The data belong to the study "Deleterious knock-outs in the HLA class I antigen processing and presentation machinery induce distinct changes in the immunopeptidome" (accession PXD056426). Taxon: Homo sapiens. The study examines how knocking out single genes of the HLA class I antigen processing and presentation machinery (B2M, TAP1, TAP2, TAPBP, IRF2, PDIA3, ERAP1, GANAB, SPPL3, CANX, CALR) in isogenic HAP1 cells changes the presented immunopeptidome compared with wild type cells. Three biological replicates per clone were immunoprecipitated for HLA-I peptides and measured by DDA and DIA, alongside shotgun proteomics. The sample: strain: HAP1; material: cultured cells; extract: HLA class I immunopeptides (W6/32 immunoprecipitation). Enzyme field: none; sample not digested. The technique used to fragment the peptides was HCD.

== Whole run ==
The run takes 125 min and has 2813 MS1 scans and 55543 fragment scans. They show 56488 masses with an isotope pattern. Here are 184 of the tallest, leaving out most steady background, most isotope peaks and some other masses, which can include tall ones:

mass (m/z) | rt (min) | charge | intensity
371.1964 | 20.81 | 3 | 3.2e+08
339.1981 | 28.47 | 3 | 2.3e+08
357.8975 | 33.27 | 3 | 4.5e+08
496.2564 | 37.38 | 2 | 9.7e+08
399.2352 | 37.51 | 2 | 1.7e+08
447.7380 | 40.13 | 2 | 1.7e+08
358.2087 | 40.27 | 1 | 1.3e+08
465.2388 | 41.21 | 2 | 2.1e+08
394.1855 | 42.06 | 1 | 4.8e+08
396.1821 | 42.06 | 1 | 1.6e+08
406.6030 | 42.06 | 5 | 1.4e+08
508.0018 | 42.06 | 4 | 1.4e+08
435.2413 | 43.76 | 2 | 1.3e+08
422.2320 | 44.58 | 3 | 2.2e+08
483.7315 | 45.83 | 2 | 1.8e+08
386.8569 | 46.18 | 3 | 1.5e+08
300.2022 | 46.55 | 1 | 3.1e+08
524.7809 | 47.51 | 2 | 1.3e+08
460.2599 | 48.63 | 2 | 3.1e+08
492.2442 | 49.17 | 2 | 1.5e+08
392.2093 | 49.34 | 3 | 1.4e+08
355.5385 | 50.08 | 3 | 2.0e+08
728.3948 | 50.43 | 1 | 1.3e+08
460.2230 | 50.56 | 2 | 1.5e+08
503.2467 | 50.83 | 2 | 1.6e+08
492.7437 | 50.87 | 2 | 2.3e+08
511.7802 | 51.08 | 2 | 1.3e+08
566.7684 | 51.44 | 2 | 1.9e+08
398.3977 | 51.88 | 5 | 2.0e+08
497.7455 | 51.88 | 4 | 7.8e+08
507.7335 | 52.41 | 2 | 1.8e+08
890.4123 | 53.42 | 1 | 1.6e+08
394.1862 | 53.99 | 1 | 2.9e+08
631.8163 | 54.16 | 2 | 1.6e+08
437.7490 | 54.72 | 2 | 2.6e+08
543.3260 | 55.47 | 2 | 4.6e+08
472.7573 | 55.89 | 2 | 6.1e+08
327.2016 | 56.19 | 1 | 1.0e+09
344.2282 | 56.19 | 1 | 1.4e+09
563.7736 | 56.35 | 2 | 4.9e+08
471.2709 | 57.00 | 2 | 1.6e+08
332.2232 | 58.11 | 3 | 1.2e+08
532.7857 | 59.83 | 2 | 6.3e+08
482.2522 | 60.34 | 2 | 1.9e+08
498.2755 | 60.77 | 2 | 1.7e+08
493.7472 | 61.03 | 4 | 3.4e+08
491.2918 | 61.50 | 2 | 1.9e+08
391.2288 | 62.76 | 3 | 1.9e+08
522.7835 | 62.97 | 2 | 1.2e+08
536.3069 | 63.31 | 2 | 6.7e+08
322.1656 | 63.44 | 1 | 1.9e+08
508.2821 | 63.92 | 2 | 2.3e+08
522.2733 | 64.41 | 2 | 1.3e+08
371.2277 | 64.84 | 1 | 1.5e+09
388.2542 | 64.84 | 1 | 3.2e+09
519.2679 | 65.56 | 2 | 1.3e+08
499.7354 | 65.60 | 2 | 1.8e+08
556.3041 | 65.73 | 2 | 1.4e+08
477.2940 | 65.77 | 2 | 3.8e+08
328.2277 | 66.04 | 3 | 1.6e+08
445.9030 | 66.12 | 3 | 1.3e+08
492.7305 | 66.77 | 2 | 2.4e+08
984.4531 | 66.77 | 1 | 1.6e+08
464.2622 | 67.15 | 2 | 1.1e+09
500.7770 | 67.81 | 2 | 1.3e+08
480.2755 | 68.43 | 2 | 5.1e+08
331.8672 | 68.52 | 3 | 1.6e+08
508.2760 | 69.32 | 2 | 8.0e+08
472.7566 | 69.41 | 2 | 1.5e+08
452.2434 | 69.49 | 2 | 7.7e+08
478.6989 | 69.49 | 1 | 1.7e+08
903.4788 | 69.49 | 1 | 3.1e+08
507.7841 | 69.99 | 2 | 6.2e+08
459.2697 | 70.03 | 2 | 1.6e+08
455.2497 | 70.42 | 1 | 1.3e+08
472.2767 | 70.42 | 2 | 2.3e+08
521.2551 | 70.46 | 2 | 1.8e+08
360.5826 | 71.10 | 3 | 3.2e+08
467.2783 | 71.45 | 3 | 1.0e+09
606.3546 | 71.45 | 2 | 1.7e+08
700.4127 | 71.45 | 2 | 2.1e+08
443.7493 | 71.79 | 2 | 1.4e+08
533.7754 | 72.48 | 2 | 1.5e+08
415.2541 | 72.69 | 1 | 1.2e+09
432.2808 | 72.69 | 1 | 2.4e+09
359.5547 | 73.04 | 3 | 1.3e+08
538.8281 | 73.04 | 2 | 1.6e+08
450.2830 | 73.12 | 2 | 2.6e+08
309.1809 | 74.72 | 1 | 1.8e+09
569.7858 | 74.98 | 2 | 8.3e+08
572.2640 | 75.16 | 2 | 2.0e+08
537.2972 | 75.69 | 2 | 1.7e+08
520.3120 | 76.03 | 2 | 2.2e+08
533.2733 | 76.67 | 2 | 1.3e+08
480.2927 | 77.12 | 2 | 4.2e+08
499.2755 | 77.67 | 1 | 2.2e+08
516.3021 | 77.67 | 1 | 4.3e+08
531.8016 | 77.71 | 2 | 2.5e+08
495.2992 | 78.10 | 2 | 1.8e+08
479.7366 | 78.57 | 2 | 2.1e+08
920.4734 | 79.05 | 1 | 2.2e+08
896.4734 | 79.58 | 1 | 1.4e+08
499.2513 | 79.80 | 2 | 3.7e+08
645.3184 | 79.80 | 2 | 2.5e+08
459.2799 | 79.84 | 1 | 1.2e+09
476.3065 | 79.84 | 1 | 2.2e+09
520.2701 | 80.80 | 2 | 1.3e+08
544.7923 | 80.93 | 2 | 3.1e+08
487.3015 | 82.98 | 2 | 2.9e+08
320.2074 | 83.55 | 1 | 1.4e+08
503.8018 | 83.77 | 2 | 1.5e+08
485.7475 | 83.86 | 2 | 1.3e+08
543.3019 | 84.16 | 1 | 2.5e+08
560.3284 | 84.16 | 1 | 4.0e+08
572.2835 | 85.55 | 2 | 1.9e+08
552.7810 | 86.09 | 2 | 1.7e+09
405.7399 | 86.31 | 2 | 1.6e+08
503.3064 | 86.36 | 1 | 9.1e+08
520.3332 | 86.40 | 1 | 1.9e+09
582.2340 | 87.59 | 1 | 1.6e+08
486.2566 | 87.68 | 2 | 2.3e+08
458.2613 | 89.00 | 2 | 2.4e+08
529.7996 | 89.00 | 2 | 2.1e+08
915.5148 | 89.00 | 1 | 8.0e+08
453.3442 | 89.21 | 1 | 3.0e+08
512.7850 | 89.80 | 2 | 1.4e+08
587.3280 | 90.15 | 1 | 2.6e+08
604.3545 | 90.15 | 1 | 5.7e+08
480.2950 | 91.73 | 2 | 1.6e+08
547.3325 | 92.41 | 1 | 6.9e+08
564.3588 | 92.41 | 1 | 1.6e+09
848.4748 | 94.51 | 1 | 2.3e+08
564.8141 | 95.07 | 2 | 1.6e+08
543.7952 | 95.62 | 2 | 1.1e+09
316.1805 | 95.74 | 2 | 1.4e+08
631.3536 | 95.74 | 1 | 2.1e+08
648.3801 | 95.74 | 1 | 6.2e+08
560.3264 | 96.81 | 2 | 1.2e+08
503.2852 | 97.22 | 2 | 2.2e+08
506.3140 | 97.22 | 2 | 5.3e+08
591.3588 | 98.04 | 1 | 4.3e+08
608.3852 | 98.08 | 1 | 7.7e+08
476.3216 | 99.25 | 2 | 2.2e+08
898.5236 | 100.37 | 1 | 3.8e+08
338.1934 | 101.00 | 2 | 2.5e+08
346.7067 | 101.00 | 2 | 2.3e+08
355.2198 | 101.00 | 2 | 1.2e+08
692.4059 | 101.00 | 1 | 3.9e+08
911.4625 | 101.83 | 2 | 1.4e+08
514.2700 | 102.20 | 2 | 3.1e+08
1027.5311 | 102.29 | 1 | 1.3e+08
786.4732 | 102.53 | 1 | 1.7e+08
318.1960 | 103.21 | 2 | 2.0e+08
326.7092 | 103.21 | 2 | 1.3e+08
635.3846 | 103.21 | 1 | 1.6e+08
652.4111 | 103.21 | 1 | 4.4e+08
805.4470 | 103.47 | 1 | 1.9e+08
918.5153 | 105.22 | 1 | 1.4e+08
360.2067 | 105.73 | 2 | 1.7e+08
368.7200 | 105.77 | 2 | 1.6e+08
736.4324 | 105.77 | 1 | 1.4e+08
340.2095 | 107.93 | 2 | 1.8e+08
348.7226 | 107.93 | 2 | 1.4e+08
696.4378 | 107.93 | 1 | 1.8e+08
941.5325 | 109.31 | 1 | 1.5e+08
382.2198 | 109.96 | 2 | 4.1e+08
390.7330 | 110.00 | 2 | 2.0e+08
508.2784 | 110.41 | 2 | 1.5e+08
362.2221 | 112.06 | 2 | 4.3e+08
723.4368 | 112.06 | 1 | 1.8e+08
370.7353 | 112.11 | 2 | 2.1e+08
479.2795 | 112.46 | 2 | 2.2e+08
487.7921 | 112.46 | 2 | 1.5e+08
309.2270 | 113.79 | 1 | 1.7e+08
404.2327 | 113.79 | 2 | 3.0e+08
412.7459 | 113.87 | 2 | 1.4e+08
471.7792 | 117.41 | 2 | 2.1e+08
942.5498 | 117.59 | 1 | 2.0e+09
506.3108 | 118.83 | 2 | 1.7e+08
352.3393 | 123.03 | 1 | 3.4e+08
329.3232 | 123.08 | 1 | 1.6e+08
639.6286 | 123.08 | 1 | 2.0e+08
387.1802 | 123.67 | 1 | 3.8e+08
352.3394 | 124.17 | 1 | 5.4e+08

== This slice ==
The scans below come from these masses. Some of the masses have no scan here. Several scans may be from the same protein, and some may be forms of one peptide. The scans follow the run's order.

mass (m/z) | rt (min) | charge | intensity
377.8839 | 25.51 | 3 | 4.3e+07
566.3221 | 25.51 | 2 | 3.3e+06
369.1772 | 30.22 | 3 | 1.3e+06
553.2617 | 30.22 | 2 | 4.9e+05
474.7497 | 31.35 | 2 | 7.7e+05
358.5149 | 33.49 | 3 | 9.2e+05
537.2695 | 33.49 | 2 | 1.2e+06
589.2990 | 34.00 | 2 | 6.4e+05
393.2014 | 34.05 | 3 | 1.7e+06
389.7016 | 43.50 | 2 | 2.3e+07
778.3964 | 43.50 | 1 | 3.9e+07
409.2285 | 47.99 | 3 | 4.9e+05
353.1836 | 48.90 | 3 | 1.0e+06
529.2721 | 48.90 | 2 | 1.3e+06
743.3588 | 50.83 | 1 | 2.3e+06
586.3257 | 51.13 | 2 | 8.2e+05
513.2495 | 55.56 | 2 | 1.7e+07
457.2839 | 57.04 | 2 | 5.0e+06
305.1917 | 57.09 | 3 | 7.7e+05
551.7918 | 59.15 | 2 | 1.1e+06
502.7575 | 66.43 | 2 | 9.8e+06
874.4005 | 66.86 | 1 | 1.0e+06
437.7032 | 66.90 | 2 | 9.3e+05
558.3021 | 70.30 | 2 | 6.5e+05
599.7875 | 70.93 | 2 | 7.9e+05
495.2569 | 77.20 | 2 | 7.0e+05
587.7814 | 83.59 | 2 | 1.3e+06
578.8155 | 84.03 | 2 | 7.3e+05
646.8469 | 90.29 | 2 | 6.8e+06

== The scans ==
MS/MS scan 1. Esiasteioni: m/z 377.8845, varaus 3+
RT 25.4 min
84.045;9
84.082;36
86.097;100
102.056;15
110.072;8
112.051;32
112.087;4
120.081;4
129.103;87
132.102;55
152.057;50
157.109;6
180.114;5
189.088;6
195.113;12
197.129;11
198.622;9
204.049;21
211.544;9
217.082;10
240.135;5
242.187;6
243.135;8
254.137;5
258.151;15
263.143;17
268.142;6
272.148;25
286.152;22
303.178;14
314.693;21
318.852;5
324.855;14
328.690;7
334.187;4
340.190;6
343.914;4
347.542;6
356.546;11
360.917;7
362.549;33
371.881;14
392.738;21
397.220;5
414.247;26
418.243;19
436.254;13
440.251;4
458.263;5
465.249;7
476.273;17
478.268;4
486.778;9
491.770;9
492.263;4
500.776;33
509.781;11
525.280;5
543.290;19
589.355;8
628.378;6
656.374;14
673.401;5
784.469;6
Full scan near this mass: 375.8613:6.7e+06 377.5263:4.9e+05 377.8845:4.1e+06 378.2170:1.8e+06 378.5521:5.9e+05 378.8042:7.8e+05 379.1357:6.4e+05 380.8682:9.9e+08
Ions assigned:
m/z 132.102: y1 +L
m/z 476.273: y4 +KSE
m/z 589.355: y5 +I
m/z 286.152: b2 +RE
m/z 414.247: b3 +K
m/z 543.290: b4 +E
m/z 272.148: b4++
m/z 656.374: b5 +I
m/z 328.690: b5++
m/z 784.469: b6 +K
m/z 392.738: b6++
m/z 436.254: b7++ +S
m/z 500.776: b8++ +E
m/z 243.135: y2-H2O
m/z 458.263: y4-H2O
m/z 268.142: b2-H2O
m/z 397.220: b3-NH3
m/z 198.622: b3-H2O++
m/z 525.280: b4-H2O
m/z 263.143: b4-H2O++
m/z 491.770: b8-H2O++
m/z 492.263: b8-NH3++
m/z 628.378: a5
m/z 371.881: precursor-H2O+++
m/z 189.088: int(SE-CO)
m/z 217.082: int(SE)
m/z 242.187: int(IK)
m/z 84.045: imm. E-H2O
m/z 84.082: imm. K-NH3
m/z 86.097: imm. L/I
m/z 102.056: imm. E
m/z 112.087: imm. R-NH3
Candidate sequences:
* REKEIKSEL (0.99)
Source protein: DNA-dependent protein kinase catalytic subunit (PRKDC, P78527)

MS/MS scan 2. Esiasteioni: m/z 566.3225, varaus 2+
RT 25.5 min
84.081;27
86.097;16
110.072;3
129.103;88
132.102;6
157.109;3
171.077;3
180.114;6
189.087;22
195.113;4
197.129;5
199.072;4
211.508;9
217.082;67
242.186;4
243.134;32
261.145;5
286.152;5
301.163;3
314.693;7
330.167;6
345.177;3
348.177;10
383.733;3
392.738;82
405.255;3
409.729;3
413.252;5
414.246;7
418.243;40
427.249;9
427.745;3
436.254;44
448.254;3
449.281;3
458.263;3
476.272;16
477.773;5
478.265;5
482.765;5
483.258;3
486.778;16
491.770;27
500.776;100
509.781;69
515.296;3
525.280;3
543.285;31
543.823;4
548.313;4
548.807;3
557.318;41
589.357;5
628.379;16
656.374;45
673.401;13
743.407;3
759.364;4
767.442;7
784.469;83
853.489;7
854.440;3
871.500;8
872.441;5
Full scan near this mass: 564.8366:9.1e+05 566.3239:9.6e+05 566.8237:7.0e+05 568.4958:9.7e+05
Same neutral mass as scan 1, in a different charge state and at about the same time. The peaks in common include scan 1's b5, b6, b6++, b7++, b8++, y1, y4 and y5.
Ions assigned:
m/z 132.102: y1 +L
m/z 261.145: y2 +E
m/z 348.177: y3 +S
m/z 476.272: y4 +K
m/z 589.357: y5 +I
m/z 286.152: b2 +RE
m/z 414.246: b3 +K
m/z 543.285: b4 +E
m/z 656.374: b5 +I
m/z 784.469: b6 +K
m/z 392.738: b6++
m/z 871.500: b7 +S
m/z 436.254: b7++
m/z 500.776: b8++ +E
m/z 243.134: y2-H2O
m/z 330.167: y3-H2O
m/z 458.263: y4-H2O
m/z 525.280: b4-H2O
m/z 767.442: b6-NH3
m/z 383.733: b6-H2O++
m/z 853.489: b7-H2O
m/z 427.249: b7-H2O++
m/z 427.745: b7-NH3++
m/z 491.770: b8-H2O++
m/z 515.296: a4
m/z 628.379: a5
m/z 557.318: precursor-H2O++
m/z 189.087: int(SE-CO)
m/z 199.072: int(SE-H2O)
m/z 217.082: int(SE)
m/z 242.186: int(IK)
m/z 345.177: int(KSE)
m/z 84.081: imm. K-NH3
m/z 86.097: imm. L/I
Candidate sequences:
* REKEIKSEL (0.99)
Source protein: DNA-dependent protein kinase catalytic subunit (PRKDC, P78527)

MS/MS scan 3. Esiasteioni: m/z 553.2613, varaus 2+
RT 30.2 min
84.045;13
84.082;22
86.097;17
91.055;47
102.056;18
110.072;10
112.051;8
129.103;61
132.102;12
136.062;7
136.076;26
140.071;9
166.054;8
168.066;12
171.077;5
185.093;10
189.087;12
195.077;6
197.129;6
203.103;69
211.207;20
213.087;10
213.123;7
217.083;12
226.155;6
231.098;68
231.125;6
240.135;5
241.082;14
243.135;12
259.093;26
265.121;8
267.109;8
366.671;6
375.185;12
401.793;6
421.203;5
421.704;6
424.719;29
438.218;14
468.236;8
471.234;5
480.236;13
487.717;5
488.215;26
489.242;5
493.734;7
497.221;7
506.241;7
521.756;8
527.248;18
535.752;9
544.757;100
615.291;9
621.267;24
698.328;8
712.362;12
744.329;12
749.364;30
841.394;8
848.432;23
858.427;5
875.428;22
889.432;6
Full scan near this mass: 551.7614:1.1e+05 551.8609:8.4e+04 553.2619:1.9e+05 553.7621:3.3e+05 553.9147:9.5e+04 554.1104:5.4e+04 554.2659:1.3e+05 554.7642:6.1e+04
Ions assigned:
m/z 132.102: y1 +L
m/z 527.248: y4 +HEE
m/z 712.362: y6 +GK
m/z 875.428: y7 +Y
m/z 438.218: y7++
m/z 231.098: b2 +TE
m/z 487.717: b8++
m/z 243.135: y2-H2O
m/z 493.734: y8-H2O++
m/z 213.087: b2-H2O
m/z 698.328: b6-H2O
m/z 203.103: a2
m/z 84.045: imm. E-H2O
m/z 84.082: imm. K-NH3
m/z 86.097: imm. L/I
m/z 102.056: imm. E
m/z 110.072: imm. H
m/z 136.076: imm. Y
Candidate sequences:
* TEYGKHEEL (0.98)
Source protein: ATP-binding cassette sub-family B member 10, mitochondrial (ABCB10, Q9NRK6)

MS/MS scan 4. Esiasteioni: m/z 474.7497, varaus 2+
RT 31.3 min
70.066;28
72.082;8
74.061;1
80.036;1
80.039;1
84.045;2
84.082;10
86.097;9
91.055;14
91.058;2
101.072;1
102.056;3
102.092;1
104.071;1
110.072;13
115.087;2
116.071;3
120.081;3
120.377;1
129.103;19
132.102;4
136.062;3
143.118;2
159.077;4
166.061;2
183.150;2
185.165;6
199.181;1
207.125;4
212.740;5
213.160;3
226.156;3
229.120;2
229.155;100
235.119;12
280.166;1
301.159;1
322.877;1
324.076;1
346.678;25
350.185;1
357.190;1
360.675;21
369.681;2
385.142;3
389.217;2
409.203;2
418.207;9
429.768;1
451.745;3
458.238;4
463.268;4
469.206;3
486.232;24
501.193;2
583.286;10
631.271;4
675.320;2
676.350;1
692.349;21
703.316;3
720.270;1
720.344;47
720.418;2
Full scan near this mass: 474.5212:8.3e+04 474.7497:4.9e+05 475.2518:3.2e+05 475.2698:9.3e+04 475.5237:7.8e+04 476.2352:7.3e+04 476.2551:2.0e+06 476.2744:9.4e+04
Ions assigned:
m/z 132.102: y1 +L
m/z 229.155: y2 +P
m/z 463.268: y4 +PH
m/z 357.190: b3 +REA
m/z 486.232: b4 +E
m/z 583.286: b5 +P
m/z 720.344: b6 +H
m/z 360.675: b6++
m/z 409.203: b7++ +P
m/z 469.206: b4-NH3
m/z 703.316: b6-NH3
m/z 458.238: a4
m/z 692.349: a6
m/z 207.125: int(PH-CO)
m/z 235.119: int(PH)
m/z 70.066: imm. P
m/z 84.045: imm. E-H2O
m/z 86.097: imm. L/I
m/z 102.056: imm. E
m/z 110.072: imm. H
Candidate sequences:
* REAEPHPL (0.90)
Source protein: Protein arginine N-methyltransferase 7 (PRMT7, Q9NVM4)

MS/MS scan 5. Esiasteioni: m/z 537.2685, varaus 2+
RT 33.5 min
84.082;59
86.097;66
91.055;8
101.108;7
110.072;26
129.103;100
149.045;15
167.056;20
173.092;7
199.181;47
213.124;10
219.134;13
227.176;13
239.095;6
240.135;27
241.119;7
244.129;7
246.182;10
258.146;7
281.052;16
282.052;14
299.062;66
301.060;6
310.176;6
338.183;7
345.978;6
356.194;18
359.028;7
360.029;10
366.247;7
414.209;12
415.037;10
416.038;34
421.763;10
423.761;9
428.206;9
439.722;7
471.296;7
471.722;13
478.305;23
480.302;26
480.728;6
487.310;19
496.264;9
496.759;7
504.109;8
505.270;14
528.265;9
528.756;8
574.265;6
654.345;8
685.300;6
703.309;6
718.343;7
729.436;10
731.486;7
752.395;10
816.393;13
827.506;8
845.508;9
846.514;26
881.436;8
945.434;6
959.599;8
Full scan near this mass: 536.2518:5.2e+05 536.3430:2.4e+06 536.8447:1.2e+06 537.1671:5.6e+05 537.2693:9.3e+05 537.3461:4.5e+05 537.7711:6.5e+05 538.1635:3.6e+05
Ions assigned:
m/z 219.134: y2 +SL
m/z 356.194: y3 +H
m/z 574.265: y5 +AM[Oxidation]
m/z 703.309: y6 +E
m/z 816.393: y7 +I
m/z 945.434: y8 +E
m/z 258.146: b2 +KE
m/z 718.343: b6
m/z 428.206: b7++ +H
m/z 471.722: b8++ +S
m/z 338.183: y3-H2O
m/z 685.300: y6-H2O
m/z 752.395: y7-CH4SO
m/z 881.436: y8-CH4SO
m/z 240.135: b2-H2O
m/z 241.119: b2-NH3
m/z 654.345: b6-CH4SO
m/z 101.108: a1
m/z 505.270: precursor-CH4SO++
m/z 528.265: precursor-H2O++
m/z 528.756: precursor-NH3++
m/z 84.082: imm. K-NH3
m/z 86.097: imm. L/I
m/z 110.072: imm. H
Candidate sequences:
* KEIEAM[Oxidation]HSL (0.99)
Source protein: Lysine-specific demethylase 5A (KDM5A, P29375)

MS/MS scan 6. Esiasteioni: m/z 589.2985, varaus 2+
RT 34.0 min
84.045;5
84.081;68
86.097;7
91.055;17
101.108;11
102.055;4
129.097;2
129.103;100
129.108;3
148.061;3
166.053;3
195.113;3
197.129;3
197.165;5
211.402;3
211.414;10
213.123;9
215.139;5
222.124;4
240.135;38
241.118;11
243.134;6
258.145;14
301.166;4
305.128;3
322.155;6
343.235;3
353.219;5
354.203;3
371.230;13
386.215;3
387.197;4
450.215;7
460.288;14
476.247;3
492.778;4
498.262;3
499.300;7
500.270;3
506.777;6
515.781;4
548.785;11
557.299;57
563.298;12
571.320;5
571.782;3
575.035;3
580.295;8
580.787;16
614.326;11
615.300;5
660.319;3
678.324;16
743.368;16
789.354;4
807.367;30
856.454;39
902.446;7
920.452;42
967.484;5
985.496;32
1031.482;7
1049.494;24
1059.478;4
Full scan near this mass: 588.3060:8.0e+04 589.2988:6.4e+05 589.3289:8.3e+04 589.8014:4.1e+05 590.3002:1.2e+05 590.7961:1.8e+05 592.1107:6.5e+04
Ions assigned:
m/z 166.053: y1 +M[Oxidation]
m/z 322.155: y2 +R
m/z 450.215: y3 +Q
m/z 563.298: y4 +L
m/z 678.324: y5 +D
m/z 807.367: y6 +E
m/z 920.452: y7 +I
m/z 1049.494: y8 +E
m/z 258.145: b2 +KE
m/z 371.230: b3 +I
m/z 500.270: b4 +E
m/z 615.300: b5 +D
m/z 506.777: b8++ +LQR
m/z 305.128: y2-NH3
m/z 386.215: y3-CH4SO
m/z 499.300: y4-CH4SO
m/z 614.326: y5-CH4SO
m/z 660.319: y5-H2O
m/z 743.368: y6-CH4SO
m/z 789.354: y6-H2O
m/z 856.454: y7-CH4SO
m/z 902.446: y7-H2O
m/z 985.496: y8-CH4SO
m/z 1031.482: y8-H2O
m/z 240.135: b2-H2O
m/z 241.118: b2-NH3
m/z 353.219: b3-H2O
m/z 354.203: b3-NH3
m/z 498.262: b8-NH3++
m/z 101.108: a1
m/z 343.235: a3
m/z 557.299: precursor-CH4SO++
m/z 580.295: precursor-H2O++
m/z 580.787: precursor-NH3++
m/z 215.139: int(EI-CO)
m/z 243.134: int(EI)
m/z 84.045: imm. E-H2O
m/z 84.081: imm. K-NH3
m/z 86.097: imm. L/I
m/z 102.055: imm. E
Candidate sequences:
* KEIEDLQRM[Oxidation] (0.99)
Source protein: Unconventional myosin-X (MYO10, Q9HD67)

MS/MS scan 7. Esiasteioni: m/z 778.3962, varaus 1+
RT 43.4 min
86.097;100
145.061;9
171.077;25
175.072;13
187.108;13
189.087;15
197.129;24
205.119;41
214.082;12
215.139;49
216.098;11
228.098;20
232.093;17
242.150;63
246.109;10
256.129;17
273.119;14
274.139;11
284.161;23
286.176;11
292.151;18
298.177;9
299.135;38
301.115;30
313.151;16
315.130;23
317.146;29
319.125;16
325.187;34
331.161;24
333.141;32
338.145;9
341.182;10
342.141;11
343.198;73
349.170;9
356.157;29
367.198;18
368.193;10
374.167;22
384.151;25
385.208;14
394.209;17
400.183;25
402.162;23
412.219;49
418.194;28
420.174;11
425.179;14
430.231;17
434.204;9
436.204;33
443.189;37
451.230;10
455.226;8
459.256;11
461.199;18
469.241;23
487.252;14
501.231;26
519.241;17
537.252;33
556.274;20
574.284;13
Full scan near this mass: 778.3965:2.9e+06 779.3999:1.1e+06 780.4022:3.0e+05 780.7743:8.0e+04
Ions assigned:
m/z 205.119: y2 +SV
m/z 292.151: y3 +S
m/z 349.170: y4 +G
m/z 436.204: y5 +S
m/z 537.252: y6 +T
m/z 242.150: b3 +GAI
m/z 343.198: b4 +T
m/z 430.231: b5 +S
m/z 487.252: b6 +G
m/z 574.284: b7 +S
m/z 187.108: y2-H2O
m/z 274.139: y3-H2O
m/z 331.161: y4-H2O
m/z 418.194: y5-H2O
m/z 519.241: y6-H2O
m/z 325.187: b4-H2O
m/z 412.219: b5-H2O
m/z 469.241: b6-H2O
m/z 556.274: b7-H2O
m/z 459.256: a6
m/z 145.061: int(SG)
m/z 171.077: int(TS-H2O)
m/z 175.072: int(SS)
m/z 189.087: int(TS)
m/z 197.129: int(IT-H2O)
m/z 214.082: int(SGS-H2O)
m/z 215.139: int(IT)
m/z 228.098: int(TSG-H2O)
m/z 232.093: int(SGS)
m/z 246.109: int(TSG)
m/z 286.176: int(AIT)
m/z 319.125: int(SGSS)
m/z 333.141: int(TSGS)
m/z 86.097: imm. L/I
Candidate sequences:
* GAITSGSSV (0.99)
Source protein: Unconventional myosin-X (MYO10, Q9HD67)

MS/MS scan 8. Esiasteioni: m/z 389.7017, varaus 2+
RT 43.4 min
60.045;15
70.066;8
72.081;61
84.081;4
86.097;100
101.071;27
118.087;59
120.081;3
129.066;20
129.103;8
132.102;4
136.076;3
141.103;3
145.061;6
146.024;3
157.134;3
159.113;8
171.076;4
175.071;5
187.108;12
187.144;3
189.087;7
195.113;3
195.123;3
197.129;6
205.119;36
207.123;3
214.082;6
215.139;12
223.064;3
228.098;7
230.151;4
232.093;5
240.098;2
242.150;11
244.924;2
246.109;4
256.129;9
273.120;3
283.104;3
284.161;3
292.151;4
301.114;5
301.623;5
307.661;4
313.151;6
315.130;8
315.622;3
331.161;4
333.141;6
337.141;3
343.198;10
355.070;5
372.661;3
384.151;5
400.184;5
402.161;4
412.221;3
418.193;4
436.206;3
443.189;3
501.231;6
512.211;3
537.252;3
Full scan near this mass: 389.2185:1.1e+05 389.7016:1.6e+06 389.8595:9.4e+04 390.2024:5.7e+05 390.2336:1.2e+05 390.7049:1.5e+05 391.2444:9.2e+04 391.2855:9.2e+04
The same neutral mass as scan 7, at another charge and at about the same time. The peaks in common include that scan's b3, b4, y2, y3, y5 and y6.
Ions assigned:
m/z 118.087: y1 +V
m/z 205.119: y2 +S
m/z 292.151: y3 +S
m/z 436.206: y5 +SG
m/z 537.252: y6 +T
m/z 129.066: b2 +GA
m/z 242.150: b3 +I
m/z 343.198: b4 +T
m/z 187.108: y2-H2O
m/z 331.161: y4-H2O
m/z 418.193: y5-H2O
m/z 412.221: b5-H2O
m/z 101.071: a2
m/z 145.061: int(SG)
m/z 171.076: int(TS-H2O)
m/z 175.071: int(SS)
m/z 187.144: int(IT-CO)
m/z 189.087: int(TS)
m/z 197.129: int(IT-H2O)
m/z 214.082: int(SGS-H2O)
m/z 215.139: int(IT)
m/z 228.098: int(TSG-H2O)
m/z 232.093: int(SGS)
m/z 246.109: int(TSG)
m/z 333.141: int(TSGS)
m/z 60.045: imm. S
m/z 72.081: imm. V
m/z 86.097: imm. L/I
Candidate sequences:
* GAITSGSSV (0.99)
Source protein: Unconventional myosin-X (MYO10, Q9HD67)

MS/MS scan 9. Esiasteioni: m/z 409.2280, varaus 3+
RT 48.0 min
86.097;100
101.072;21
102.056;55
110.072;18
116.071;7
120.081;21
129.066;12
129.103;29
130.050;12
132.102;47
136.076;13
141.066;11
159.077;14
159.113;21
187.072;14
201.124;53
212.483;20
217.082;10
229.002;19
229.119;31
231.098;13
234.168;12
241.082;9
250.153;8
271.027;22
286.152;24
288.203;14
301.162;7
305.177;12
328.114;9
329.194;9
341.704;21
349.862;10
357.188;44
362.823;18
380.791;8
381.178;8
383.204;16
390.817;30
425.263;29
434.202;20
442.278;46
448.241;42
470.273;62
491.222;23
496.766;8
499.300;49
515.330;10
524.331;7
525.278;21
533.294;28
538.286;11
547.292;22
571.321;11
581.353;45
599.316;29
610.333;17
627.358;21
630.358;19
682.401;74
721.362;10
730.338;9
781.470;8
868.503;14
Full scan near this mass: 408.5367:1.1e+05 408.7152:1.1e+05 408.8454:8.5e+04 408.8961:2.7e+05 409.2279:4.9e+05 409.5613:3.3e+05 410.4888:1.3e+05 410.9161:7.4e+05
Ions assigned:
m/z 132.102: y1 +L
m/z 442.278: y4 +PRG
m/z 499.300: y5 +G
m/z 250.153: y5++
m/z 627.358: y6 +Q
m/z 286.152: b2 +RE
m/z 357.188: b3 +A
m/z 470.273: b4 +L
m/z 599.316: b5 +E
m/z 610.333: y6-NH3
m/z 329.194: a3
m/z 571.321: a5
m/z 86.097: imm. L/I
m/z 101.072: imm. Q
m/z 102.056: imm. E
Candidate sequences:
* REALEQGPRGL (0.99)
Source protein: GH3 domain-containing protein (GHDC, Q8N2G8)

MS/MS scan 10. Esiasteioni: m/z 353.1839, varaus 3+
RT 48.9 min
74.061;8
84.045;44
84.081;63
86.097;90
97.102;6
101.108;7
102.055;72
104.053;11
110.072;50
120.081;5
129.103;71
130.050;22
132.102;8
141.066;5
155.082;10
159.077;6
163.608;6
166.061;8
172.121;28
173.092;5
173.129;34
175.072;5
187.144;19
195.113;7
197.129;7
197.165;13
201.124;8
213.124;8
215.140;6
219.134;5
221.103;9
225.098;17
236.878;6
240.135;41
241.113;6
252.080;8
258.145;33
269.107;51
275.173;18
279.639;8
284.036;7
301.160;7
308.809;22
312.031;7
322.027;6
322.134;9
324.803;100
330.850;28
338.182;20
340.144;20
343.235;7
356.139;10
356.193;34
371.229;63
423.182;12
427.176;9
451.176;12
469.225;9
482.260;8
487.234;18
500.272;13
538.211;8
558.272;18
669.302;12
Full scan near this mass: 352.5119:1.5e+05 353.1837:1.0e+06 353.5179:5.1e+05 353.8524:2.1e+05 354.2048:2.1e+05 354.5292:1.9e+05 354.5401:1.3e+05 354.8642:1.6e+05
Against scan 5, the neutral mass is about 15.99 Da lighter. Shared peaks include that scan's b2, y2 and y3. Shifted by that mass: scan 5's y5 to 558.272.
Ions assigned:
m/z 132.102: y1 +L
m/z 219.134: y2 +S
m/z 356.193: y3 +H
m/z 487.234: y4 +M
m/z 558.272: y5 +A
m/z 279.639: y5++
m/z 258.145: b2 +KE
m/z 371.229: b3 +I
m/z 500.272: b4 +E
m/z 201.124: y2-H2O
m/z 338.182: y3-H2O
m/z 469.225: y4-H2O
m/z 669.302: y6-H2O
m/z 240.135: b2-H2O
m/z 482.260: b4-H2O
m/z 101.108: a1
m/z 343.235: a3
m/z 340.144: int(AMH)
m/z 356.139: int(MHS)
m/z 427.176: int(AMHS)
m/z 84.045: imm. E-H2O
m/z 84.081: imm. K-NH3
m/z 86.097: imm. L/I
m/z 102.055: imm. E
m/z 104.053: imm. M
m/z 110.072: imm. H
Candidate sequences:
* KEIEAMHSL (0.99)
Source protein: Lysine-specific demethylase 5A (KDM5A, P29375)

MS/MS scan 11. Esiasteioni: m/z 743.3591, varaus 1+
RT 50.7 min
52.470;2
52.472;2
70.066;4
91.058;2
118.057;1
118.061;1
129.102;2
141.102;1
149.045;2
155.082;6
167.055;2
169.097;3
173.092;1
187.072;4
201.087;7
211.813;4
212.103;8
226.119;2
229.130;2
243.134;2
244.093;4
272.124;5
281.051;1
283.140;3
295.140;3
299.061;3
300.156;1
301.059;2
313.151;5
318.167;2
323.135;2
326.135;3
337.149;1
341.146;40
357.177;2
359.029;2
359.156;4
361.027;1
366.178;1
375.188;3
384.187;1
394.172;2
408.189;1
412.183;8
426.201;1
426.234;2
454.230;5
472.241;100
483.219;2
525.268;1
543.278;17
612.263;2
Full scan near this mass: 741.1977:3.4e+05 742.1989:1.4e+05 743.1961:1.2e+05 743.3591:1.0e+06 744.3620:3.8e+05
Ions assigned:
m/z 318.167: y3 +GEL
m/z 375.188: y4 +G
m/z 472.241: y5 +P
m/z 543.278: y6 +A
m/z 201.087: b2 +AE
m/z 272.124: b3 +A
m/z 426.201: b5 +PG
m/z 483.219: b6 +G
m/z 612.263: b7 +E
m/z 243.134: y2-H2O
m/z 300.156: y3-H2O
m/z 357.177: y4-H2O
m/z 454.230: y5-H2O
m/z 525.268: y6-H2O
m/z 408.189: b5-H2O
m/z 173.092: a2
m/z 141.102: int(AP-CO)
m/z 155.082: int(PG)
m/z 169.097: int(AP)
m/z 187.072: int(GE)
m/z 212.103: int(PGG)
m/z 226.119: int(APG)
m/z 244.093: int(GGE)
m/z 283.140: int(APGG)
m/z 341.146: int(PGGE)
m/z 70.066: imm. P
Candidate sequences:
* AEAPGGEL (0.99)
Source protein: N-alpha-acetyltransferase 20 (NAA20, P61599)

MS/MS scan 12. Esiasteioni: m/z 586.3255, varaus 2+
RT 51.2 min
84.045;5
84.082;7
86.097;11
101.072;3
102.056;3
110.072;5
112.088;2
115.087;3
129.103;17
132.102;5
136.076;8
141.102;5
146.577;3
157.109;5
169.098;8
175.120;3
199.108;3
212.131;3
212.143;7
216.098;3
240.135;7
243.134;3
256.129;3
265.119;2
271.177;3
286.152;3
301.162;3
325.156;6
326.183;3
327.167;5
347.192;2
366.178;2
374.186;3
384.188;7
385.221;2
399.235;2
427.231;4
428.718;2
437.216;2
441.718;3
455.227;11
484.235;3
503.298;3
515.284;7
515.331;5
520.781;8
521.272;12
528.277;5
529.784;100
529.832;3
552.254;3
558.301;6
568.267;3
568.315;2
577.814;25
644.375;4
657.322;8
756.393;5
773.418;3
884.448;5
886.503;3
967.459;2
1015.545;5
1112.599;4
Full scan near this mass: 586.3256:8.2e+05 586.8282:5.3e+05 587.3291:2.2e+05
Ions assigned:
m/z 132.102: y1 +L
m/z 515.331: y4 +VQR
m/z 644.375: y5 +E
m/z 773.418: y6 +E
m/z 886.503: y7 +L
m/z 1015.545: y8 +E
m/z 286.152: b2 +RE
m/z 399.235: b3 +L
m/z 528.277: b4 +E
m/z 657.322: b5 +E
m/z 756.393: b6 +V
m/z 884.448: b7 +Q
m/z 520.781: b8++ +R
m/z 271.177: y2-NH3
m/z 256.129: b4-NH3++
m/z 577.814: precursor-NH3++
m/z 84.045: imm. E-H2O
m/z 86.097: imm. L/I
m/z 101.072: imm. Q
m/z 102.056: imm. E
m/z 112.088: imm. R-NH3
Candidate sequences:
* RELEEVQRL (0.99)
Source protein: Coiled-coil alpha-helical rod protein 1 (CCHCR1, Q8TD31)

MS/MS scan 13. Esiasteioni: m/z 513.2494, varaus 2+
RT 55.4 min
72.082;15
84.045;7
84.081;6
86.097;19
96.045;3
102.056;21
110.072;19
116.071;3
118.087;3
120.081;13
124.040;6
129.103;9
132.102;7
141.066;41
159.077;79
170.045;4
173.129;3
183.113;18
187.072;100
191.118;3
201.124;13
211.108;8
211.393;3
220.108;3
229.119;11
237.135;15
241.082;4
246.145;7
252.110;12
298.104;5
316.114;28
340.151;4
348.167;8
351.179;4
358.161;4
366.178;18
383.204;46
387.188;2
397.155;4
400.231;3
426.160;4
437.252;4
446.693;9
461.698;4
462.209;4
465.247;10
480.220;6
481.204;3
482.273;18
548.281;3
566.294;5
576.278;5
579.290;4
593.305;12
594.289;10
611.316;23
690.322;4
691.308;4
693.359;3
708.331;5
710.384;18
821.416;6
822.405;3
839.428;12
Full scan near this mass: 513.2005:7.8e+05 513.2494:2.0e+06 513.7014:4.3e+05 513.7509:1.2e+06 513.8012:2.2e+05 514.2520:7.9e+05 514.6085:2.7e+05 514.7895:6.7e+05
Ions assigned:
m/z 132.102: y1 +L
m/z 246.145: y2 +N
m/z 383.204: y3 +H
m/z 482.273: y4 +V
m/z 611.316: y5 +E
m/z 710.384: y6 +V
m/z 839.428: y7 +E
m/z 187.072: b2 +GE
m/z 316.114: b3 +E
m/z 229.119: y2-NH3
m/z 366.178: y3-NH3
m/z 465.247: y4-NH3
m/z 593.305: y5-H2O
m/z 594.289: y5-NH3
m/z 693.359: y6-NH3
m/z 821.416: y7-H2O
m/z 822.405: y7-NH3
m/z 298.104: b3-H2O
m/z 159.077: a2
m/z 237.135: int(VH)
m/z 252.110: int(HN)
m/z 340.151: int(EEV-H2O)
m/z 351.179: int(VHN)
m/z 358.161: int(EEV)
m/z 480.220: int(EVHN)
m/z 72.082: imm. V
m/z 84.045: imm. E-H2O
m/z 86.097: imm. L/I
m/z 102.056: imm. E
m/z 110.072: imm. H
Candidate sequences:
* GEEVEVHNL (0.99)
Source protein: DNA damage-binding protein 1 (DDB1, Q16531)

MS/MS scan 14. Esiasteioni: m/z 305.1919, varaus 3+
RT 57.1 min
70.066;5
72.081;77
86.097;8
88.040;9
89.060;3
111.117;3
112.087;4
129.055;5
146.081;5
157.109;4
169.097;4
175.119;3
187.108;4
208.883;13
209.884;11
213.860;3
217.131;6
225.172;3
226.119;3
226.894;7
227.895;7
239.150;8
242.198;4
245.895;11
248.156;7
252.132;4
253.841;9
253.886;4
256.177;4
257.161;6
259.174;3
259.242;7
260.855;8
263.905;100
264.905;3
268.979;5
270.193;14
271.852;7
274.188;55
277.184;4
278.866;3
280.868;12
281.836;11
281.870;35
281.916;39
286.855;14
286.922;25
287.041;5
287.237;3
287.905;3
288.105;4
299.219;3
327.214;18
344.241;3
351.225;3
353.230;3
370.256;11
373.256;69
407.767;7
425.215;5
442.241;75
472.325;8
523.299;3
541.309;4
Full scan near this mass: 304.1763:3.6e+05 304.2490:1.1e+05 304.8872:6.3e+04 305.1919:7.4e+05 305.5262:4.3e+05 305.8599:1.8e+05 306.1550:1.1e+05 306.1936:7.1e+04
Ions assigned:
m/z 274.188: y2 +RV
m/z 373.256: y3 +V
m/z 472.325: y4 +V
m/z 270.193: b2 +RL
m/z 327.214: b3 +G
m/z 442.241: b4 +D
m/z 541.309: b5 +V
m/z 256.177: y2-H2O
m/z 257.161: y2-NH3
m/z 425.215: b4-NH3
m/z 523.299: b5-H2O
m/z 242.198: a2
m/z 299.219: a3
m/z 72.081: imm. V
m/z 86.097: imm. L/I
m/z 88.040: imm. D
m/z 112.087: imm. R-NH3
Candidate sequences:
* RLGDVVRV (0.99)
Source protein: GH3 domain-containing protein (GHDC, Q8N2G8)

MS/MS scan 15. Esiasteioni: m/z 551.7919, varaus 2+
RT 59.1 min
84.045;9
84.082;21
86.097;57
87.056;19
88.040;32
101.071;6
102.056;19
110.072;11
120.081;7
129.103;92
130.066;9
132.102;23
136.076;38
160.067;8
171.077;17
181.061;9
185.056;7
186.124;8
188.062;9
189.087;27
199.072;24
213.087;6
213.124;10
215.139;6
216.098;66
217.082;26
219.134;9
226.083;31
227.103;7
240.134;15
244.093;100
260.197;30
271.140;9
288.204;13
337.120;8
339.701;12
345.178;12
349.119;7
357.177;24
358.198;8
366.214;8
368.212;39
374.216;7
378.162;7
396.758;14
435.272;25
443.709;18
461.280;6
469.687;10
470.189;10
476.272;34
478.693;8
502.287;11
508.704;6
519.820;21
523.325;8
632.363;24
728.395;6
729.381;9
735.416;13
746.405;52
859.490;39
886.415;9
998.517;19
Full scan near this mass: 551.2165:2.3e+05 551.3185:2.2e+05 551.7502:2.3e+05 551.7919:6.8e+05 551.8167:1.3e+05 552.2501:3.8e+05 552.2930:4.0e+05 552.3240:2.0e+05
Ions assigned:
m/z 132.102: y1 +L
m/z 260.197: y2 +K
m/z 476.272: y4 +SE
m/z 632.363: y6 +GV
m/z 746.405: y7 +N
m/z 859.490: y8 +I
m/z 244.093: b2 +NE
m/z 357.177: b3 +I
m/z 728.395: y7-H2O
m/z 729.381: y7-NH3
m/z 226.083: b2-H2O
m/z 87.056: a1
m/z 216.098: a2
m/z 189.087: int(SE-CO)
m/z 199.072: int(SE-H2O)
m/z 217.082: int(SE)
m/z 271.140: int(NGV)
m/z 345.178: int(SEK)
m/z 84.045: imm. E-H2O
m/z 84.082: imm. K-NH3
m/z 86.097: imm. L/I
m/z 102.056: imm. E
Candidate sequences:
* NEINGVSEKL (0.99)
Source protein: Eukaryotic translation initiation factor 4 gamma 3 (EIF4G3, O43432)

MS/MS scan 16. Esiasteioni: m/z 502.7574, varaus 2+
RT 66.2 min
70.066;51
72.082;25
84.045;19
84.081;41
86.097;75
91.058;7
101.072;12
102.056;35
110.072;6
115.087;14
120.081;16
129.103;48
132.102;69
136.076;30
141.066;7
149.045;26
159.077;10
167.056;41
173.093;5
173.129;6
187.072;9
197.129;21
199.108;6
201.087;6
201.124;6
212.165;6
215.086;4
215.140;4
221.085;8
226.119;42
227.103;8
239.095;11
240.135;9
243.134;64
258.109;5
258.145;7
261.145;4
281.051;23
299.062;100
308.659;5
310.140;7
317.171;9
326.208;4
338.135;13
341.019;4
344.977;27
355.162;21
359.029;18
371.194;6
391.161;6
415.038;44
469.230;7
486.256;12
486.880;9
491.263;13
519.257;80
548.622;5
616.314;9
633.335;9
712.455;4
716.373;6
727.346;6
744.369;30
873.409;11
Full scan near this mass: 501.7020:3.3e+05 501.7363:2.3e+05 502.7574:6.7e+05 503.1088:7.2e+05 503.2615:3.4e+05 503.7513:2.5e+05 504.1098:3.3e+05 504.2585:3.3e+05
Ions assigned:
m/z 132.102: y1 +L
m/z 261.145: y2 +E
m/z 486.256: y4 +PQ
m/z 258.145: b2 +KE
m/z 519.257: b5 +GGF
m/z 616.314: b6 +P
m/z 308.659: b6++
m/z 744.369: b7 +Q
m/z 873.409: b8 +E
m/z 243.134: y2-H2O
m/z 371.194: y3-H2O
m/z 469.230: y4-NH3
m/z 240.135: b2-H2O
m/z 355.162: b4-NH3
m/z 727.346: b7-NH3
m/z 491.263: a5
m/z 716.373: a7
m/z 391.161: int(EGGF)
m/z 70.066: imm. P
m/z 84.045: imm. E-H2O
m/z 84.081: imm. K-NH3
m/z 86.097: imm. L/I
m/z 101.072: imm. Q
m/z 102.056: imm. E
m/z 120.081: imm. F
Candidate sequences:
* KEGGFPQEL (0.99)
Source protein: Unconventional myosin-X (MYO10, Q9HD67)

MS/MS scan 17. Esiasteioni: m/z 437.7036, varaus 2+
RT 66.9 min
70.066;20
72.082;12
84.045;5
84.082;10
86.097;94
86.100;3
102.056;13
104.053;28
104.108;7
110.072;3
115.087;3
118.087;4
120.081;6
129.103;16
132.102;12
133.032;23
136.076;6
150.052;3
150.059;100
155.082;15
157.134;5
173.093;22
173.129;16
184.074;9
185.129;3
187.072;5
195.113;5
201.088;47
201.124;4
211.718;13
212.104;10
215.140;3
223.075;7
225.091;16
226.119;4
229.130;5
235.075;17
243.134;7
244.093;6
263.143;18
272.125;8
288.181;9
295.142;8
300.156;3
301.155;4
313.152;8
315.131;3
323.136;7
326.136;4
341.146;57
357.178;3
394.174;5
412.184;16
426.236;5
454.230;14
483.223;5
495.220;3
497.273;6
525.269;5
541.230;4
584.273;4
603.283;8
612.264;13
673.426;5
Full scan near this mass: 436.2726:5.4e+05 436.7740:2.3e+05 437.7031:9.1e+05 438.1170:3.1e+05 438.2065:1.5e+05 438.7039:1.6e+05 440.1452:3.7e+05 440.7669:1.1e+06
Relative to scan 11, the neutral mass is about 131.04 Da heavier. Recurring here: that scan's b2, b3, b6 and b7. Moved by the same mass: scan 11's y5 to 603.283 (y6 here).
Ions assigned:
m/z 150.059: y1 +M
m/z 263.143: y2 +L
m/z 603.283: y6
m/z 201.088: b2 +AE
m/z 272.125: b3 +A
m/z 483.223: b6 +PGG
m/z 612.264: b7 +E
m/z 173.093: a2
m/z 584.273: a7
m/z 155.082: int(PG)
m/z 187.072: int(GE)
m/z 212.104: int(PGG)
m/z 215.140: int(EL-CO)
m/z 226.119: int(APG)
m/z 243.134: int(EL)
m/z 244.093: int(GGE)
m/z 300.156: int(GEL)
m/z 341.146: int(PGGE)
m/z 357.178: int(GGEL)
m/z 454.230: int(PGGEL)
m/z 70.066: imm. P
m/z 84.045: imm. E-H2O
m/z 86.097: imm. L/I
m/z 102.056: imm. E
m/z 104.053: imm. M
Candidate sequences:
* AEAPGGELM (0.99)
Source protein: N-alpha-acetyltransferase 20 (NAA20, P61599)

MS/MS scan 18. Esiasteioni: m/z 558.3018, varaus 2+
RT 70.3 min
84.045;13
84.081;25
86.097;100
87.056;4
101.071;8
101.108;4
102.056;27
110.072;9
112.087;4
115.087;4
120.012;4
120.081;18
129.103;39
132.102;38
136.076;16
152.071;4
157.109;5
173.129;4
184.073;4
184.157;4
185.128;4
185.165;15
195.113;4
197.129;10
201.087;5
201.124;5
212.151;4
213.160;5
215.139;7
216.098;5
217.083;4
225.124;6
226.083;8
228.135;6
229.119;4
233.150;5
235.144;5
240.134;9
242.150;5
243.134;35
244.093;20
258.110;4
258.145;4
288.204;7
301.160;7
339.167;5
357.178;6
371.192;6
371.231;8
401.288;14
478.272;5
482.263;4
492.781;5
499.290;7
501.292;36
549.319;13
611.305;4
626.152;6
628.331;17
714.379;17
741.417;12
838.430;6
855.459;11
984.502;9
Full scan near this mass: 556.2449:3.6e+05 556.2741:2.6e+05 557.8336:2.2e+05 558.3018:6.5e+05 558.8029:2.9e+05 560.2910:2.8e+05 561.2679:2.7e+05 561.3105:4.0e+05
Ions assigned:
m/z 132.102: y1 +L
m/z 258.145: b2 +KE
m/z 371.231: b3 +L
m/z 499.290: b4 +Q
m/z 628.331: b5 +E
m/z 741.417: b6 +L
m/z 855.459: b7 +N
m/z 984.502: b8 +E
m/z 243.134: y2-H2O
m/z 357.178: y3-H2O
m/z 240.134: b2-H2O
m/z 482.263: b4-NH3
m/z 611.305: b5-NH3
m/z 838.430: b7-NH3
m/z 101.108: a1
m/z 371.192: int(ELQ)
m/z 84.045: imm. E-H2O
m/z 84.081: imm. K-NH3
m/z 86.097: imm. L/I
m/z 87.056: imm. N
m/z 101.071: imm. Q
m/z 102.056: imm. E
Candidate sequences:
* KELQELNEL (0.99)
Source protein: Zinc finger CCCH domain-containing protein 15 (ZC3H15, Q8WU90)

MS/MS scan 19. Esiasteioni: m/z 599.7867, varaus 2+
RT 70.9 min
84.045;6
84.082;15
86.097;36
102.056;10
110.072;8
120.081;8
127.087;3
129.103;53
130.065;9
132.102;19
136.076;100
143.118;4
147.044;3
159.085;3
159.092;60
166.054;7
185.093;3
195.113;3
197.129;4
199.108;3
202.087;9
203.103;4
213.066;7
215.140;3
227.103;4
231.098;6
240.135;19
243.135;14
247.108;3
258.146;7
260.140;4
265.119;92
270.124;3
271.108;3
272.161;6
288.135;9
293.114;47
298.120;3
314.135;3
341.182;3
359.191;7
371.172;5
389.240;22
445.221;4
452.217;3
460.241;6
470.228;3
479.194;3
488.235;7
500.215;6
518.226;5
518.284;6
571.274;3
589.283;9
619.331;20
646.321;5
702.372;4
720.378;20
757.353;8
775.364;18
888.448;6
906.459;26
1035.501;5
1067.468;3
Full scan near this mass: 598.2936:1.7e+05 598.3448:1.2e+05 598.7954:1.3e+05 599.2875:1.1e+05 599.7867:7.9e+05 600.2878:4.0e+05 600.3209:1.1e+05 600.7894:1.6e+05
Ions assigned:
m/z 132.102: y1 +L
m/z 389.240: y3 +KE
m/z 518.284: y4 +E
m/z 619.331: y5 +T
m/z 720.378: y6 +T
m/z 906.459: y7 +W
m/z 1035.501: y8 +E
m/z 293.114: b2 +YE
m/z 479.194: b3 +W
m/z 1067.468: b8
m/z 243.135: y2-H2O
m/z 702.372: y6-H2O
m/z 888.448: y7-H2O
m/z 445.221: y7-NH3++
m/z 265.119: a2
m/z 185.093: int(TT-H2O)
m/z 203.103: int(TT)
m/z 231.098: int(TE)
m/z 240.135: int(EK-H2O)
m/z 258.146: int(EK)
m/z 260.140: int(WT-CO)
m/z 270.124: int(WT-H2O)
m/z 288.135: int(WT)
m/z 341.182: int(TEK-H2O)
m/z 359.191: int(TEK)
m/z 460.241: int(TTEK)
m/z 488.235: int(TEKE)
m/z 518.226: int(EWTT)
m/z 84.045: imm. E-H2O
m/z 84.082: imm. K-NH3
m/z 86.097: imm. L/I
m/z 102.056: imm. E
m/z 136.076: imm. Y
m/z 159.092: imm. W
Candidate sequences:
* YEWTTEKEL (0.99)
Source protein: DNA damage-binding protein 1 (DDB1, Q16531)

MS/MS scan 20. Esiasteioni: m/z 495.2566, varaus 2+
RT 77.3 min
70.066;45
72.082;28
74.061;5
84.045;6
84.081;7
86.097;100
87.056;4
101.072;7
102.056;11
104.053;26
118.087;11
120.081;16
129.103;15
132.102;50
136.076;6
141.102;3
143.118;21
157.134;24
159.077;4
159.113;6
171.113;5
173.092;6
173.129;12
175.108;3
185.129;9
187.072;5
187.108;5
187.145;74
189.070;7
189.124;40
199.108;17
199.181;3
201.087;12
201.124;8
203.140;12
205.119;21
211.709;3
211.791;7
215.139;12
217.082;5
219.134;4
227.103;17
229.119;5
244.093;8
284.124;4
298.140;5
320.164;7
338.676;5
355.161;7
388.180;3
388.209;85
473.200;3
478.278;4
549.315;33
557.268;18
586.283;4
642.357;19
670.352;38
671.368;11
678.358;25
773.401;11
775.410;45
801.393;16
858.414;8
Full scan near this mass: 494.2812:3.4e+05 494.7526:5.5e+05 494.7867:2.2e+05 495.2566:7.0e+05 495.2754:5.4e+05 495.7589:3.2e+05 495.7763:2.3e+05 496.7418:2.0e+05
Ions assigned:
m/z 132.102: y1 +L
m/z 189.124: y2 +G
m/z 320.164: y3 +M
m/z 557.268: b5
m/z 670.352: b6 +I
m/z 801.393: b7 +M
m/z 858.414: b8 +G
m/z 171.113: y2-H2O
m/z 642.357: a6
m/z 773.401: a7
m/z 84.045: imm. E-H2O
m/z 86.097: imm. L/I
m/z 102.056: imm. E
m/z 104.053: imm. M
Candidate sequences:
* REAEAIMGL (0.95)
Source protein: Ecotropic viral integration site 5 protein homolog (EVI5, O60447)

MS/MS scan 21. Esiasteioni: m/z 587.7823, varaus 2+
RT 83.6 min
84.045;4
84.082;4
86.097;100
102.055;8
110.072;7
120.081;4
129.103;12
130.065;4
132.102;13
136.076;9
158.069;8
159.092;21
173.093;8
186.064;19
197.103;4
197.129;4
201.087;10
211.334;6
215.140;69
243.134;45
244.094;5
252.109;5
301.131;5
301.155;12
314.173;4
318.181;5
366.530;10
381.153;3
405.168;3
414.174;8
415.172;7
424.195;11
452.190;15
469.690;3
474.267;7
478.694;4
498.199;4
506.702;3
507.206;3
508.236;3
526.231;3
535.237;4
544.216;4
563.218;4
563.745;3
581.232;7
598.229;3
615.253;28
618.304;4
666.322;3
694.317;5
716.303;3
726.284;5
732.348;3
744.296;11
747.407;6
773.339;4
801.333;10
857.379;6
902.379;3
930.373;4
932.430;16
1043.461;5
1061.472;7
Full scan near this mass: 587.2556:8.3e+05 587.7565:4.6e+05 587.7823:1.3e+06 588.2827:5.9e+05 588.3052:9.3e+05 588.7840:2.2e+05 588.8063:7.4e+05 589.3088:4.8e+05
Ions assigned:
m/z 132.102: y1 +L
m/z 318.181: y2 +W
m/z 618.304: y4 +HY
m/z 732.348: y5 +N
m/z 932.430: y7 +AE
m/z 1061.472: y8 +E
m/z 243.134: b2 +IE
m/z 314.173: b3 +A
m/z 694.317: b6 +ENH
m/z 857.379: b7 +Y
m/z 1043.461: b8 +W
m/z 215.140: a2
m/z 666.322: a6
m/z 173.093: int(EA-CO)
m/z 201.087: int(EA)
m/z 244.094: int(EN)
m/z 252.109: int(NH)
m/z 301.131: int(HY)
m/z 381.153: int(ENH)
m/z 415.172: int(NHY)
m/z 452.190: int(AENH)
m/z 544.216: int(ENHY)
m/z 84.045: imm. E-H2O
m/z 86.097: imm. L/I
m/z 102.055: imm. E
m/z 110.072: imm. H
m/z 136.076: imm. Y
m/z 159.092: imm. W
Candidate sequences:
* IEAENHYWL (0.99)
Source protein: Large ribosomal subunit protein mL63 (MRPL57, Q9BQC6)

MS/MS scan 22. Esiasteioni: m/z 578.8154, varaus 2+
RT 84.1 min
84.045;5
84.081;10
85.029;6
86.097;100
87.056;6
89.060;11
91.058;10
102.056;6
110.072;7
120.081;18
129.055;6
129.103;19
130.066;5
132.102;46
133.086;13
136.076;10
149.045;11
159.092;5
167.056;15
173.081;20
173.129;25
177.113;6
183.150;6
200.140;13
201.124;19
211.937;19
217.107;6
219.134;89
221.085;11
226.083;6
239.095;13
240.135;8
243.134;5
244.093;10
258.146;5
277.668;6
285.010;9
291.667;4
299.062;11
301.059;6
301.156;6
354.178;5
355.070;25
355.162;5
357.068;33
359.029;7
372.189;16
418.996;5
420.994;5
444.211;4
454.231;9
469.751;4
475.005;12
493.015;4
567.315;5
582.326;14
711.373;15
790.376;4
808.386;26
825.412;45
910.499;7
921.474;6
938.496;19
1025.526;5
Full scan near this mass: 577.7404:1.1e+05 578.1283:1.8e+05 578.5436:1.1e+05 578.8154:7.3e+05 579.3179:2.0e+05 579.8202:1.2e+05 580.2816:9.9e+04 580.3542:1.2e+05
Ions assigned:
m/z 132.102: y1 +L
m/z 219.134: y2 +S
m/z 258.146: b2 +KE
m/z 372.189: b3 +N
m/z 582.326: b5 +PI
m/z 291.667: b5++
m/z 711.373: b6 +E
m/z 825.412: b7 +N
m/z 938.496: b8 +I
m/z 469.751: b8++
m/z 1025.526: b9 +S
m/z 201.124: y2-H2O
m/z 240.135: b2-H2O
m/z 354.178: b3-H2O
m/z 355.162: b3-NH3
m/z 808.386: b7-NH3
m/z 921.474: b8-NH3
m/z 910.499: a8
m/z 226.083: int(EN-H2O)
m/z 243.134: int(IE)
m/z 244.093: int(EN)
m/z 444.211: int(ENIS)
m/z 454.231: int(ENPI)
m/z 567.315: int(PIENI)
m/z 84.045: imm. E-H2O
m/z 84.081: imm. K-NH3
m/z 86.097: imm. L/I
m/z 87.056: imm. N
m/z 102.056: imm. E
Candidate sequences:
* KENPIENISL (0.99)
Source protein: E3 ubiquitin-protein ligase DZIP3 (DZIP3, Q86Y13)

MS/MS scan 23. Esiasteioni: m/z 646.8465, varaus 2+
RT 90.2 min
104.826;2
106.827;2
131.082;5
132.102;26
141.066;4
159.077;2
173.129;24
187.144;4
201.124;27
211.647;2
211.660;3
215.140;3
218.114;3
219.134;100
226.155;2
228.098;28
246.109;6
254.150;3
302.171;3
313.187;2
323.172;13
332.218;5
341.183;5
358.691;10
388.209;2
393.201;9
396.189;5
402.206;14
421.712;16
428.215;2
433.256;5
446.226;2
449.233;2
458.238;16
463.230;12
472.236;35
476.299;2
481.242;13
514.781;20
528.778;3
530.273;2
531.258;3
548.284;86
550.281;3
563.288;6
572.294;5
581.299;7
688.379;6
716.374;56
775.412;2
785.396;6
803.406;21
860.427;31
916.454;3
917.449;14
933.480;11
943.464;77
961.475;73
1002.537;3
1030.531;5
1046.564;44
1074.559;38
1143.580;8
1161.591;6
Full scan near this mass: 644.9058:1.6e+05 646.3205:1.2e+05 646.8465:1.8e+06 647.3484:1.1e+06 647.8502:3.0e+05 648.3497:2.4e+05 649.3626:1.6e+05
Ions assigned:
m/z 132.102: y1 +L
m/z 219.134: y2 +S
m/z 332.218: y3 +I
m/z 433.256: b3 +RLY
m/z 548.284: b4 +D
m/z 716.374: b6 +PA
m/z 358.691: b6++
m/z 803.406: b7 +S
m/z 402.206: b7++
m/z 860.427: b8 +G
m/z 961.475: b9 +T
m/z 481.242: b9++
m/z 1074.559: b10 +I
m/z 1161.591: b11 +S
m/z 581.299: b11++
m/z 201.124: y2-H2O
m/z 530.273: b4-H2O
m/z 531.258: b4-NH3
m/z 785.396: b7-H2O
m/z 393.201: b7-H2O++
m/z 421.712: b8-H2O++
m/z 943.464: b9-H2O
m/z 472.236: b9-H2O++
m/z 528.778: b10-H2O++
m/z 1143.580: b11-H2O
m/z 572.294: b11-H2O++
m/z 688.379: a6
m/z 775.412: a7
m/z 933.480: a9
m/z 1046.564: a10
m/z 131.082: int(AS-CO)
m/z 141.066: int(AS-H2O)
m/z 159.077: int(AS)
m/z 187.144: int(TI-CO)
m/z 215.140: int(TI)
m/z 228.098: int(SGT-H2O)
m/z 246.109: int(SGT)
m/z 302.171: int(TIS)
Candidate sequences:
* RLYDPASGTISL (0.99)
Source protein: ATP-binding cassette sub-family B member 10, mitochondrial (ABCB10, Q9NRK6)

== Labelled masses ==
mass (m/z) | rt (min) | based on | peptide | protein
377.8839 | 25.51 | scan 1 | REKEIKSEL | PRKDC
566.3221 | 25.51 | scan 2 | REKEIKSEL | PRKDC
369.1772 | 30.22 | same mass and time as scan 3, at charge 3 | TEYGKHEEL | ABCB10
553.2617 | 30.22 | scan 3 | TEYGKHEEL | ABCB10
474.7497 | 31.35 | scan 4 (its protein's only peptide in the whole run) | REAEPHPL | PRMT7 (rests on one peptide)
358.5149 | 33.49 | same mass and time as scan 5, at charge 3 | KEIEAM[Oxidation]HSL | KDM5A
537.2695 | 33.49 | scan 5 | KEIEAM[Oxidation]HSL | KDM5A
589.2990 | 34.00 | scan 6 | KEIEDLQRM[Oxidation] | MYO10
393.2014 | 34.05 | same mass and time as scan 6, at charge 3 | KEIEDLQRM[Oxidation] | MYO10
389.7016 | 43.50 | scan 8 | GAITSGSSV | MYO10
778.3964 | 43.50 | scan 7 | GAITSGSSV | MYO10
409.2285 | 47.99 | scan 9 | REALEQGPRGL | GHDC
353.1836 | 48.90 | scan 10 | KEIEAMHSL | KDM5A
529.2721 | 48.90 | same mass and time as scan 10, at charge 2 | KEIEAMHSL | KDM5A
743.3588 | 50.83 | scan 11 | AEAPGGEL | NAA20
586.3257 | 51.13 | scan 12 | RELEEVQRL | CCHCR1
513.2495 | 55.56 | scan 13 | GEEVEVHNL | DDB1
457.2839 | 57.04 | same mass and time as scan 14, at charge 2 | RLGDVVRV | GHDC
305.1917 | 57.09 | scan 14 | RLGDVVRV | GHDC
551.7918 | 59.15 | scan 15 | NEINGVSEKL | EIF4G3
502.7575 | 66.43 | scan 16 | KEGGFPQEL | MYO10
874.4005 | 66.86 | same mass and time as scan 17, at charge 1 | AEAPGGELM | NAA20
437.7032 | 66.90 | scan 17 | AEAPGGELM | NAA20
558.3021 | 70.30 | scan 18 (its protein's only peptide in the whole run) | KELQELNEL | ZC3H15 (rests on one peptide)
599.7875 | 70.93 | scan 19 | YEWTTEKEL | DDB1
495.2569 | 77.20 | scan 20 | REAEAIMGL | EVI5
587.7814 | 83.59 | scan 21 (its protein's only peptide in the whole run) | IEAENHYWL | MRPL57 (rests on one peptide)
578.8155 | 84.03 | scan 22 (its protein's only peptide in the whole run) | KENPIENISL | DZIP3 (rests on one peptide)
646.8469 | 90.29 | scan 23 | RLYDPASGTISL | ABCB10

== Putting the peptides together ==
- Scans 3 and 23: 2 peptides of ATP-binding cassette sub-family B member 10, mitochondrial (ABCB10, Q9NRK6). These scans cover residues 542-553 and 710-718 of its 738 residues.
- Scans 6, 7, 8 and 16: 3 peptides of Unconventional myosin-X (MYO10, Q9HD67). These scans cover residues 895-903, 1099-1107 and 1963-1971 of its 2058 residues.
- Scans 9 and 14: 2 peptides of GH3 domain-containing protein (GHDC, Q8N2G8). These scans cover residues 241-251 and 363-370 of its 530 residues.
- Scans 11 and 17: 2 peptides of N-alpha-acetyltransferase 20 (NAA20, P61599). These scans cover residues 46-54 of its 178 residues.
- Scans 13 and 19: 2 peptides of DNA damage-binding protein 1 (DDB1, Q16531). These scans cover residues 783-791 and 891-899 of its 1140 residues.